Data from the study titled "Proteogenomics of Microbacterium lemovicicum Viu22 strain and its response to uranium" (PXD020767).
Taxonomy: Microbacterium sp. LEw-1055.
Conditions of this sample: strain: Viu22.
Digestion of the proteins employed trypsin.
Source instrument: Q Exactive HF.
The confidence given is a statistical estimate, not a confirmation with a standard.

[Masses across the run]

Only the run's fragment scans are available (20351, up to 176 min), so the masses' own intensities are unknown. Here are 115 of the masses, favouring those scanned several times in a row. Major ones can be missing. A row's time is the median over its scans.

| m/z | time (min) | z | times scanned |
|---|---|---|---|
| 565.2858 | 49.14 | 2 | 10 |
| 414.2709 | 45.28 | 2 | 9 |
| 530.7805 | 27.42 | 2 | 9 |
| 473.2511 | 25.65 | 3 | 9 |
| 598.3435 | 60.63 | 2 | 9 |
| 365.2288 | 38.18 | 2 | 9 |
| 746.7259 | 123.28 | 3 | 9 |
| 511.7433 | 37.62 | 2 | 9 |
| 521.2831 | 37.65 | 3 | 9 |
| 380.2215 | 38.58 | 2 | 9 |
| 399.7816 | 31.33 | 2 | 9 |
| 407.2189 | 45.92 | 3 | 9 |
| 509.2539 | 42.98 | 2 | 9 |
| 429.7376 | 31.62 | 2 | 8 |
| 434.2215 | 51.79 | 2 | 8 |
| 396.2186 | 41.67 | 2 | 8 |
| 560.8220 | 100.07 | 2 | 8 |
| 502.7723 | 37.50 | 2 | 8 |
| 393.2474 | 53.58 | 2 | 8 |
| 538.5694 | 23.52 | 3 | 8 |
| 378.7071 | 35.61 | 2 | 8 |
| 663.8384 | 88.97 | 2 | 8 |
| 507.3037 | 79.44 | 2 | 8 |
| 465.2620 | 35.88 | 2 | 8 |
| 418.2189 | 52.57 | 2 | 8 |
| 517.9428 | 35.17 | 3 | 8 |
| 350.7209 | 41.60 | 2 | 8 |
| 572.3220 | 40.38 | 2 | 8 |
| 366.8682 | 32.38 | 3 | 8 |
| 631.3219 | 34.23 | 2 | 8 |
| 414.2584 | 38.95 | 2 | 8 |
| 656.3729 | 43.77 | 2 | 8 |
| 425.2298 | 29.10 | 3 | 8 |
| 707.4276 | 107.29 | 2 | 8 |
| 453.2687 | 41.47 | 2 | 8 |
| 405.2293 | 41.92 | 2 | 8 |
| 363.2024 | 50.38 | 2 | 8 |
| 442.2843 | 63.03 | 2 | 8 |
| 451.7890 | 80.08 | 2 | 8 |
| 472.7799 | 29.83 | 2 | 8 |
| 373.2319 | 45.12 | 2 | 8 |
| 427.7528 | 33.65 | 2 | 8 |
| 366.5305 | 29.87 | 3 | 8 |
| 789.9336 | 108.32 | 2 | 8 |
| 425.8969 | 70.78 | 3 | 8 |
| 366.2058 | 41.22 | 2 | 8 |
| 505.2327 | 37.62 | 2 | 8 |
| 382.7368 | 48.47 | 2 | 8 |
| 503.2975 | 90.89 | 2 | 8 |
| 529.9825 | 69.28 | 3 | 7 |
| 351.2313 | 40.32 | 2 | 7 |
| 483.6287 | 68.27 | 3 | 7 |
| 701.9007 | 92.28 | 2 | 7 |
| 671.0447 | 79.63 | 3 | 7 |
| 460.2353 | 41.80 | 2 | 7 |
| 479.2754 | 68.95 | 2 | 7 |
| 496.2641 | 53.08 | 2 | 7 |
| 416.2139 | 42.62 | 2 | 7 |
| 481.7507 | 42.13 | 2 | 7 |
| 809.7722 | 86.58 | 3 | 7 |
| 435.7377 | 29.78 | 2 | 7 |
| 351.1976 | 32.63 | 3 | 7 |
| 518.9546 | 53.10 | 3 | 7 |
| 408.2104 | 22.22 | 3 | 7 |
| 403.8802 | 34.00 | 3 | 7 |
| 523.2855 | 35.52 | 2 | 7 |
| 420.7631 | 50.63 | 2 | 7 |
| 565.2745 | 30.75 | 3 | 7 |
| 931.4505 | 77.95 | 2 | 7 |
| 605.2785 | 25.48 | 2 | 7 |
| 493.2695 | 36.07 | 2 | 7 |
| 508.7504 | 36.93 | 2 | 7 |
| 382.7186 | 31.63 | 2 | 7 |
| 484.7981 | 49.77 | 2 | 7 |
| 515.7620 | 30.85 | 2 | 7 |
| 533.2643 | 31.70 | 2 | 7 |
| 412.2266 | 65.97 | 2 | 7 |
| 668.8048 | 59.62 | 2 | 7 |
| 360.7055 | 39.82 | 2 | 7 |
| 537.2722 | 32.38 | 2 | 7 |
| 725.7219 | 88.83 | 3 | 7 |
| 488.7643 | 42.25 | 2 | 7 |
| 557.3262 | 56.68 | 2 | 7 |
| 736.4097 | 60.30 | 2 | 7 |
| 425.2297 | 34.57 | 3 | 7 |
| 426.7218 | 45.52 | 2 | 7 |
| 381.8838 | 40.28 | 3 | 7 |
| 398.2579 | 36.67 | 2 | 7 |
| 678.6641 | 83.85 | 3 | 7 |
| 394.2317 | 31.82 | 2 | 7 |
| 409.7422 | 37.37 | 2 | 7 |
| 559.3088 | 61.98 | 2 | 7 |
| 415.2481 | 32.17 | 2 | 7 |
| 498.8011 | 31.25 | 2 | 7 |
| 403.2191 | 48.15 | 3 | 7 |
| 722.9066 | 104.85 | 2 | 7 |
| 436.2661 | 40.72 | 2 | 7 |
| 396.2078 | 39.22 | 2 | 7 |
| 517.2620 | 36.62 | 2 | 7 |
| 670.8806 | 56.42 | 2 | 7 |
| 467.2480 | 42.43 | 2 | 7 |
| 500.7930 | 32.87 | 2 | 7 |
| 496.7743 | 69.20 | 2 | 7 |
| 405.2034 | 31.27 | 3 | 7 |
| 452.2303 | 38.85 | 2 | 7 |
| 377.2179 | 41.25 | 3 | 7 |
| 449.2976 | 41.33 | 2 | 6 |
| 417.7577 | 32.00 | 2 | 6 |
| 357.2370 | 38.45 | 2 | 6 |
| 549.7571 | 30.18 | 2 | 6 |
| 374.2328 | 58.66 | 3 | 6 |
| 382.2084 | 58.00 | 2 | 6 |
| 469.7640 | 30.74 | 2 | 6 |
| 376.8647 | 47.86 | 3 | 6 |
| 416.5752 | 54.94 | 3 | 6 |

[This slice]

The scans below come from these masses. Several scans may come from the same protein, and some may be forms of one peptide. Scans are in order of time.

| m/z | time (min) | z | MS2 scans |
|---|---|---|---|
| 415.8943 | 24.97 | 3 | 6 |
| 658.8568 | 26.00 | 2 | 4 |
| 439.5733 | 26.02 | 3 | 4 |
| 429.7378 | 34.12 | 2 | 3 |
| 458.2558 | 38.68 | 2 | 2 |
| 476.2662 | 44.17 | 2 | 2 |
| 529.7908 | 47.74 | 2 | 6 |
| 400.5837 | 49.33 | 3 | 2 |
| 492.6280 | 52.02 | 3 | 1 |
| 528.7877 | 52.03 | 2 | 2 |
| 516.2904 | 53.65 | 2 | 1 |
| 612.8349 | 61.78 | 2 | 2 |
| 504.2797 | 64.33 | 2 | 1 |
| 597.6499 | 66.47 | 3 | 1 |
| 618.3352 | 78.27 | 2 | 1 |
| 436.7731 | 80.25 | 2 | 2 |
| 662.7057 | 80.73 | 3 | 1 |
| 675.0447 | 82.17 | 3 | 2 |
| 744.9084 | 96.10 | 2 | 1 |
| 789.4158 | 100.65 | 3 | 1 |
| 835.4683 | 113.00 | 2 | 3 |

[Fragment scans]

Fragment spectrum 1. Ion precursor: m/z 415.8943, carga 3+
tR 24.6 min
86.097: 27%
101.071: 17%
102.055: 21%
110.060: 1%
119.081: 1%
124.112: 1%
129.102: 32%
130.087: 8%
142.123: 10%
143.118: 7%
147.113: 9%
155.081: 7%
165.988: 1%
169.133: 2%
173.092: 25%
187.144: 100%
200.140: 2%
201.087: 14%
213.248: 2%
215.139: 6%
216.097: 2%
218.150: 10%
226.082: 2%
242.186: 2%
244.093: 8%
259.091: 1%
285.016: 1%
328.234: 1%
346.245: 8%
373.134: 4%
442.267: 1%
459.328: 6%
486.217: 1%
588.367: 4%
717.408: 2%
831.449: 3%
Best candidate: TIAENEELKAK
Probability correct: 0.99
Source protein: Cell wall synthesis protein Wag31 (RSA3_08850, A0A147F7U2, Microbacterium testaceum)
Peaks accounted for:
mz,ion
187.144,a2
129.102,y1-H2O
86.097,L/I immonium
173.092,int(AE-CO)
102.055,E immonium
201.087,int(AE)
218.150,y2
147.113,y1
244.093,int(EN)
130.087,y1-NH3
346.245,y3
459.328,y4
215.139,b2
373.134,int(ENE)
588.367,y5
831.449,y7
226.082,int(EN-H2O)
717.408,y6
242.186,int(LK)
200.140,y2-H2O
216.097,int(EN-CO)
486.217,int(NEEL)
328.234,y3-H2O
442.267,int(ELKA)
259.091,int(EE)

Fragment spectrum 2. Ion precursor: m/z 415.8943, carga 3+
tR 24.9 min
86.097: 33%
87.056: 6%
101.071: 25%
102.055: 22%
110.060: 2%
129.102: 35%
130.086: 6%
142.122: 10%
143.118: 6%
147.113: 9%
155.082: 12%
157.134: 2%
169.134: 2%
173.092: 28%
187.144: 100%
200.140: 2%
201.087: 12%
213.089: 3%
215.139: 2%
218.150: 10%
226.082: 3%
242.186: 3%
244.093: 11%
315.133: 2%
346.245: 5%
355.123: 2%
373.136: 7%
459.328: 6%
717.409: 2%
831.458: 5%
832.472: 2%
Same precursor as scan 1 and at about the same time. Recurring here: scan 1's b2, y1, y2, y3, y4, y6 and y7.
Best candidate: TIAENEELKAK
Probability correct: 0.99
Source protein: Cell wall synthesis protein Wag31 (RSA3_08850, A0A147F7U2, Microbacterium testaceum)
Peaks accounted for:
mz,ion
187.144,a2
129.102,y1-H2O
86.097,L/I immonium
173.092,int(AE-CO)
102.055,E immonium
201.087,int(AE)
244.093,int(EN)
218.150,y2
147.113,y1
373.136,int(ENE)
459.328,y4
87.056,N immonium
130.086,y1-NH3
831.458,y7
346.245,y3
242.186,int(LK)
226.082,int(EN-H2O)
355.123,int(ENE-H2O)
717.409,y6
215.139,b2
200.140,y2-H2O

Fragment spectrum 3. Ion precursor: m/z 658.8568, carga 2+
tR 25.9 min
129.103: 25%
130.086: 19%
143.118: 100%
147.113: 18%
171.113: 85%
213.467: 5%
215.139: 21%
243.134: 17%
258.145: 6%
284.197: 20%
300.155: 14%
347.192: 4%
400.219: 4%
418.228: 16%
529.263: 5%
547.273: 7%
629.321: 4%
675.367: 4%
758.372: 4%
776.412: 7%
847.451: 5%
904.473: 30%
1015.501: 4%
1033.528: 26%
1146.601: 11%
Best candidate: AVLEGATKEAAEK
Probability correct: 0.99
Peaks accounted for:
mz,ion
143.118,a2
171.113,b2
904.473,y9
129.103,y1-H2O
215.139,int(LE-CO)
284.197,b3
130.086,y1-NH3
147.113,y1
243.134,int(LE)
418.228,y4
300.155,int(LEG)
1146.601,y11
776.412,y7
547.273,y5
258.145,y2-H2O
847.451,y8
529.263,y5-H2O
1015.501,y10-H2O
400.219,y4-H2O
347.192,y3
675.367,y6

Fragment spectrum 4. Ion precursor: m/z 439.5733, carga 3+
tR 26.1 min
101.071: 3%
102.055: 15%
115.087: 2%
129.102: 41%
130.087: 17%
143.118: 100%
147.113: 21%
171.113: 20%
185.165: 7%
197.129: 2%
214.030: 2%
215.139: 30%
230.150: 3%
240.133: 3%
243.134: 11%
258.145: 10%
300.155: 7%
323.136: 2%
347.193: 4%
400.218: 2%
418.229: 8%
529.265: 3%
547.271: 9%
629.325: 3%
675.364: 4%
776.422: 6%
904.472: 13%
Same neutral mass as scan 3, at another charge and at about the same time. The peaks in common include that scan's b2, y1, y3, y4, y5, y6, y7 and y9.
Best candidate: AVLEGATKEAAEK
Probability correct: 0.99
Peaks accounted for:
mz,ion
143.118,a2
129.102,y1-H2O
215.139,int(LE-CO)
147.113,y1
171.113,b2
130.087,y1-NH3
102.055,E immonium
904.472,y9
243.134,int(LE)
258.145,y2-H2O
547.271,y5
418.229,y4
300.155,int(LEG)
776.422,y7
347.193,y3
675.364,y6
529.265,y5-H2O
230.150,int(TK)
400.218,y4-H2O

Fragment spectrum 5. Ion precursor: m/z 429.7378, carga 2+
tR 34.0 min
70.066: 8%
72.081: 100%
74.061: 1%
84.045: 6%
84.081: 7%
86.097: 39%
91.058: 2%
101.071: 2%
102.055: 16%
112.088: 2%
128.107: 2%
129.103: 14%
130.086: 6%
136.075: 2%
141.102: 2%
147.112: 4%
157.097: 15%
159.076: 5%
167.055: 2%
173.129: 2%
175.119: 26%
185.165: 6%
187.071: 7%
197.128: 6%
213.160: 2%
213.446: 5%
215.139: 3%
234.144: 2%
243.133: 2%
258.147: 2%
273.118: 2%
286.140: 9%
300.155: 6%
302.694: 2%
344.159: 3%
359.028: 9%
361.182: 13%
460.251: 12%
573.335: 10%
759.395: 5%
Best candidate: VGELVADR
Probability correct: 0.99
Peaks accounted for:
mz,ion
72.081,V immonium
86.097,L/I immonium
175.119,y1
102.055,E immonium
157.097,b2
129.103,a2
361.182,y3
460.251,y4
573.335,y5
286.140,b3
187.071,int(GE)
84.045,E-H2O immonium
300.155,int(GEL)
185.165,int(LV-CO)
759.395,y7
159.076,int(GE-CO)
344.159,y3-NH3
215.139,int(EL-CO)
273.118,y2-NH3
258.147,a3
213.160,int(LV)
243.133,int(EL)
112.088,R-NH3 immonium

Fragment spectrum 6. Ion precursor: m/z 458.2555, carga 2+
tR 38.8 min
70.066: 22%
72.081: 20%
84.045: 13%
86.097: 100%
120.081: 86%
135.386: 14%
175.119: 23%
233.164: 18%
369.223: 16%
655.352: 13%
Best candidate: LFTGQPPR
Probability correct: 0.60
Also possible: other 0.40
Peaks accounted for:
mz,ion
86.097,L/I immonium
120.081,F immonium
175.119,y1
70.066,P immonium
233.164,a2
369.223,y3
655.352,y6
84.045,Q-NH3 immonium

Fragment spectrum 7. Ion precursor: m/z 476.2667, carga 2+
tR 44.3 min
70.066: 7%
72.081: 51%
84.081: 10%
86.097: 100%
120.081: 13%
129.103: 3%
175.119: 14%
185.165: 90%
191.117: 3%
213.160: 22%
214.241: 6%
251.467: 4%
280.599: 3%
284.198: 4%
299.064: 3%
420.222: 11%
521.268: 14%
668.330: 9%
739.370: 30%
Best candidate: VIAFTGSTR
Probability correct: 0.99
Peaks accounted for:
mz,ion
86.097,L/I immonium
185.165,a2
72.081,V immonium
739.370,y7
213.160,b2
175.119,y1
521.268,y5
120.081,F immonium
420.222,y4
668.330,y6
284.198,b3

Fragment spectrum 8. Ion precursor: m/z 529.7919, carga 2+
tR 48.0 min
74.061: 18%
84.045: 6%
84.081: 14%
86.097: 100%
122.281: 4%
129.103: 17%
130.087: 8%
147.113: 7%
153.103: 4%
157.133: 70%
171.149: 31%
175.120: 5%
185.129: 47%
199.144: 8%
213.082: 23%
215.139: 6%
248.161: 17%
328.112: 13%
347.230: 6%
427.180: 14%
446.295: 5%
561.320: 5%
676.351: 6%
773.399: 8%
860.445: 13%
Best candidate: ALTPDDVVTK
Probability correct: 0.99
Source protein: Cell wall synthesis protein Wag31 (RSA3_08850, A0A147F7U2, Microbacterium testaceum)
Peaks accounted for:
mz,ion
86.097,L/I immonium
157.133,a2
185.129,b2
171.149,int(VV-CO)
74.061,T immonium
248.161,y2
129.103,y1-H2O
427.180,int(PDDV)
84.081,K-NH3 immonium
328.112,int(PDD)
130.087,y1-NH3
773.399,y7
199.144,int(VV)
147.113,y1
347.230,y3
215.139,int(LT)
676.351,y6
446.295,y4
561.320,y5

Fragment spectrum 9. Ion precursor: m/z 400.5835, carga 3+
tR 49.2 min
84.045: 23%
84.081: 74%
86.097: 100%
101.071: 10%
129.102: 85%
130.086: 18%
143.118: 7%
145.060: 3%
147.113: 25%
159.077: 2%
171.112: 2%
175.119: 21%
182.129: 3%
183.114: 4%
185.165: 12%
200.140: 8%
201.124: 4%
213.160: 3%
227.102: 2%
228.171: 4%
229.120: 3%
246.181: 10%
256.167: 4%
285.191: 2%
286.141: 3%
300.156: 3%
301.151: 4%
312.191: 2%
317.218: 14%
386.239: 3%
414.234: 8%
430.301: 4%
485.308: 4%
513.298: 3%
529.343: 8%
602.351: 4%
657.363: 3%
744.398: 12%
Best candidate: VKVLGTGDIAVK
Probability correct: 0.99
Peaks accounted for:
mz,ion
86.097,L/I immonium
129.102,y1-H2O
84.081,K-NH3 immonium
147.113,y1
130.086,y1-NH3
317.218,y3
246.181,y2
430.301,y4
228.171,b2
602.351,y6
286.141,int(GDI)
300.156,int(DIA)

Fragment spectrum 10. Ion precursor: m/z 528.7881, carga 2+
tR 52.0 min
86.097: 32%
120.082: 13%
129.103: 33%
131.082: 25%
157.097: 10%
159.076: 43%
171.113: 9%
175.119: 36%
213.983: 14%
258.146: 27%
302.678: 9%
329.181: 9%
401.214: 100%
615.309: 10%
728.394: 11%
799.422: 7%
Best candidate: SAVALVDPER
Probability correct: 0.99
Source protein: Transcription-repair-coupling factor (mfd, A0A4Y3QJ54, Microbacterium testaceum)
Peaks accounted for:
mz,ion
401.214,y3
159.076,b2
175.119,y1
86.097,L/I immonium
258.146,b3
131.082,a2
728.394,y6
615.309,y5
171.113,int(AV)
329.181,b4
799.422,y7

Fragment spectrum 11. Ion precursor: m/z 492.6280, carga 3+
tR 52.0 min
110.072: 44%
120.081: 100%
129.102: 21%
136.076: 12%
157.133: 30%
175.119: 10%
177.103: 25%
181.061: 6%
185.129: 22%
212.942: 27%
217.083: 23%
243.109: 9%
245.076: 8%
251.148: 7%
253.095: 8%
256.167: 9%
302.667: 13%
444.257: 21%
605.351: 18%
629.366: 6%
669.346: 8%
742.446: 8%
Best candidate: LAALLHDIGKPATR
Probability correct: 0.90
Source protein: CCA tRNA nucleotidyltransferase (DC432_04130, A0A2T7WTI8, Microbacterium testaceum)
Peaks accounted for:
mz,ion
110.072,H immonium
157.133,a2
185.129,b2
444.257,y4
175.119,y1
256.167,b3
742.446,y7
629.366,y6

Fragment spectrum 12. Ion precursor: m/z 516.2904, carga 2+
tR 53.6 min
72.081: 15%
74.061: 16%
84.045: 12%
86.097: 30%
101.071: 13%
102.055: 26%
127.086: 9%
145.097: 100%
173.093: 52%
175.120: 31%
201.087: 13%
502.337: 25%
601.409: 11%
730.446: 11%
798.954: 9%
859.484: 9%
Best candidate: TAEEVTILR
Probability correct: 0.99
Peaks accounted for:
mz,ion
145.097,a2
173.093,b2
175.120,y1
86.097,L/I immonium
102.055,E immonium
502.337,y4
74.061,a1
72.081,V immonium
201.087,int(AE)
84.045,E-H2O immonium
601.409,y5
730.446,y6
859.484,y7

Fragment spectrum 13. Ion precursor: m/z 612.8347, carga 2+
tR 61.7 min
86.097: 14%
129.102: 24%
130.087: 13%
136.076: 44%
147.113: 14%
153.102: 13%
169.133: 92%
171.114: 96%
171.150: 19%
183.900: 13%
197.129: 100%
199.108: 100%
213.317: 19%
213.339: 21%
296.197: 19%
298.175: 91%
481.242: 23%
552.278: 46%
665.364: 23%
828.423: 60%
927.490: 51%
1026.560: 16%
Best candidate: TPVVYIANGYK
Probability correct: 0.99
Peaks accounted for:
mz,ion
197.129,int(PV)
199.108,b2
171.114,a2
169.133,int(PV-CO)
298.175,b3
828.423,y7
927.490,y8
552.278,y5
136.076,Y immonium
129.102,y1-H2O
481.242,y4
665.364,y6
296.197,int(PVV)
1026.560,y9
147.113,y1
86.097,L/I immonium
130.087,y1-NH3

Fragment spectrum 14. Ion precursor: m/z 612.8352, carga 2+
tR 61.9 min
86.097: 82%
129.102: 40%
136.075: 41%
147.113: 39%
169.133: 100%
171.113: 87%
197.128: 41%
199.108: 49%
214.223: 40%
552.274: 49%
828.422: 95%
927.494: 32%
The same precursor as scan 13 and at about the same time. Recurring here: scan 13's b2, y1, y5, y7 and y8.
Best candidate: TPVVYIANGYK
Probability correct: 0.99
Peaks accounted for:
mz,ion
169.133,int(PV-CO)
828.422,y7
171.113,a2
86.097,L/I immonium
199.108,b2
552.274,y5
197.128,int(PV)
136.075,Y immonium
129.102,y1-H2O
147.113,y1
927.494,y8

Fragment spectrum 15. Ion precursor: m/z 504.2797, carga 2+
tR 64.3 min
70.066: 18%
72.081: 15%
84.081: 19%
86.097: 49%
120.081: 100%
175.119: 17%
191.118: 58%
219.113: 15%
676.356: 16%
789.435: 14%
Best candidate: AFLSTDVVR
Probability correct: 0.90
Peaks accounted for:
mz,ion
120.081,F immonium
191.118,a2
86.097,L/I immonium
175.119,y1
676.356,y6
219.113,b2
72.081,V immonium
789.435,y7

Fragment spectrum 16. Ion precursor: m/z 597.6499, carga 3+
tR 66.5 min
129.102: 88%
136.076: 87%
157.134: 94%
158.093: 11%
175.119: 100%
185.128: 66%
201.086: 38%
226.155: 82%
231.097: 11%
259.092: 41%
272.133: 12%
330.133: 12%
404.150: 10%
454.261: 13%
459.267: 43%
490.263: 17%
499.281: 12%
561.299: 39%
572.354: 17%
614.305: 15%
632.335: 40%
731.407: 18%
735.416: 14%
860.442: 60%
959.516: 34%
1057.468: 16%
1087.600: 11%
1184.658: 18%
Best candidate: none found
Seems to contain ions of: LAEEYPKVEVAASLDR, charge 3, m/z 597.32; its peaks: y1 175.119, b2 185.128, y4 490.263, y5 561.299, y6 632.335, y7 731.407, y8 860.442, y9 959.516, y11 1184.658

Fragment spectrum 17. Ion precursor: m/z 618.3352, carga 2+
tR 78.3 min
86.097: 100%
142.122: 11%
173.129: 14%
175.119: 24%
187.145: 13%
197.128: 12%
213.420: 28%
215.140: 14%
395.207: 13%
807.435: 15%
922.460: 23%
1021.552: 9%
Best candidate: LTVDGELIGYR
Probability correct: 0.99
Peaks accounted for:
mz,ion
86.097,L/I immonium
175.119,y1
922.460,y8
807.435,y7
215.140,b2
395.207,y3
187.145,a2
197.128,b2-H2O
1021.552,y9

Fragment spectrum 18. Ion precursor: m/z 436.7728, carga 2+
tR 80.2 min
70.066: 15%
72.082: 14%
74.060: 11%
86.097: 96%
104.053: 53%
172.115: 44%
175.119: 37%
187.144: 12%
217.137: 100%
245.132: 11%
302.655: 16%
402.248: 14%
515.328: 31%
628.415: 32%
Best candidate: MLLLLNR
Probability correct: 0.99
Peaks accounted for:
mz,ion
217.137,a2
86.097,L/I immonium
104.053,M immonium
175.119,y1
628.415,y5
515.328,y4
402.248,y3
245.132,b2

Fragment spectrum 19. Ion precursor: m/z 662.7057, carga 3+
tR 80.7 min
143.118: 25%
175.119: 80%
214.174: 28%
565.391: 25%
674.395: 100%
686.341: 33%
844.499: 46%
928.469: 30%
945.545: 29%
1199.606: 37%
Best candidate: SRVDEVIELTGIGSVAGKR
Probability correct: 0.90
Peaks accounted for:
mz,ion
674.395,y7
175.119,y1
844.499,y9
1199.606,b11
686.341,b6
928.469,b8
945.545,y10

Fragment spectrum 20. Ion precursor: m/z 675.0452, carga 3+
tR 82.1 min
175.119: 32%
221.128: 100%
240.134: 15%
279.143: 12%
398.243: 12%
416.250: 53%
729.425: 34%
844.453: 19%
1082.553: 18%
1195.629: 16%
Best candidate: EKGTSVLLITHDLGLAAER
Probability correct: 0.90
Peaks accounted for:
mz,ion
729.425,y7
175.119,y1
844.453,y8
1082.553,y10
1195.629,y11
240.134,b2-H2O

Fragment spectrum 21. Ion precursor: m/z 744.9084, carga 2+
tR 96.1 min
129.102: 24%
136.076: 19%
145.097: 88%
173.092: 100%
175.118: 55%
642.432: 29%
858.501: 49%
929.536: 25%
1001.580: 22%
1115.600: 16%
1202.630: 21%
Best candidate: TALSDAATDLQLIR as its M+1 isotope
Probability correct: 0.99
Peaks accounted for:
mz,ion
173.092,b2
145.097,a2
175.118,y1
858.501,y7
642.432,y5
929.536,y8
1202.630,y11
1115.600,y10

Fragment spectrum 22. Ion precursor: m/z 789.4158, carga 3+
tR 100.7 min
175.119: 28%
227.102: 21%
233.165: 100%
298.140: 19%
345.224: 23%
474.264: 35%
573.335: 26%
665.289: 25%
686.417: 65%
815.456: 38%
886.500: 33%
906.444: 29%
Best candidate: LFPEATEHAAVVNTAELVEAVR
Probability correct: 0.90
Peaks accounted for:
mz,ion
233.165,a2
686.417,y6
815.456,y7
474.264,y4
886.500,y8
175.119,y1
573.335,y5
665.289,int(PEATEH)
345.224,y3
227.102,int(PE)
298.140,int(PEA)

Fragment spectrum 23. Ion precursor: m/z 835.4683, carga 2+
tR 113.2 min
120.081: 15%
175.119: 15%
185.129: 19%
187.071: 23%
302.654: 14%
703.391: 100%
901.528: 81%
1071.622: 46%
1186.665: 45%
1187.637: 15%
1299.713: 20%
Best candidate: ALGELDGIVVPGGFGIR
Probability correct: 0.90
Peaks accounted for:
mz,ion
703.391,y7
901.528,y9
1186.665,y12
187.071,int(GE)
185.129,b2
120.081,F immonium
175.119,y1

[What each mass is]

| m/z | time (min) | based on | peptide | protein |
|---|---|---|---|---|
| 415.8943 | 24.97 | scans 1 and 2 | TIAENEELKAK | Cell wall synthesis protein Wag31 (A0A147F7U2) |
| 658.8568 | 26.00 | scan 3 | AVLEGATKEAAEK | - |
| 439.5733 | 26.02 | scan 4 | AVLEGATKEAAEK | - |
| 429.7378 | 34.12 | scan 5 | VGELVADR | - |
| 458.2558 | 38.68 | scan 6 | LFTGQPPR (uncertain) | - |
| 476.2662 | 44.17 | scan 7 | VIAFTGSTR | - |
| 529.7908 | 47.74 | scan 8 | ALTPDDVVTK | Cell wall synthesis protein Wag31 (A0A147F7U2) |
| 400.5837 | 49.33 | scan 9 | VKVLGTGDIAVK | - |
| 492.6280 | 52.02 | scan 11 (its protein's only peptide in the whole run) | LAALLHDIGKPATR | CCA tRNA nucleotidyltransferase (A0A2T7WTI8) (rests on one peptide) |
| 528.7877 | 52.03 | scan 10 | SAVALVDPER | mfd |
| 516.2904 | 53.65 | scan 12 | TAEEVTILR | - |
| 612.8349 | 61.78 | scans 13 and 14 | TPVVYIANGYK | - |
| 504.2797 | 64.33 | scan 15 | AFLSTDVVR | - |
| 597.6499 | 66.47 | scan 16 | unlabelled | - |
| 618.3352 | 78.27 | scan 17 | LTVDGELIGYR | - |
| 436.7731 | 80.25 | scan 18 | MLLLLNR | - |
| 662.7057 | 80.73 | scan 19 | SRVDEVIELTGIGSVAGKR | - |
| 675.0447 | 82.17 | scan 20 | EKGTSVLLITHDLGLAAER | - |
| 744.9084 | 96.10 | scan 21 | TALSDAATDLQLIR as its M+1 isotope | - |
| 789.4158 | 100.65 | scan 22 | LFPEATEHAAVVNTAELVEAVR | - |
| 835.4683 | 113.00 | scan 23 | ALGELDGIVVPGGFGIR | - |

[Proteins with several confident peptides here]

- Scans 1, 2 and 8: 2 peptides of Cell wall synthesis protein Wag31 (RSA3_08850, A0A147F7U2, Microbacterium testaceum). These scans cover residues 2-11 and 41-51 of its 206 residues.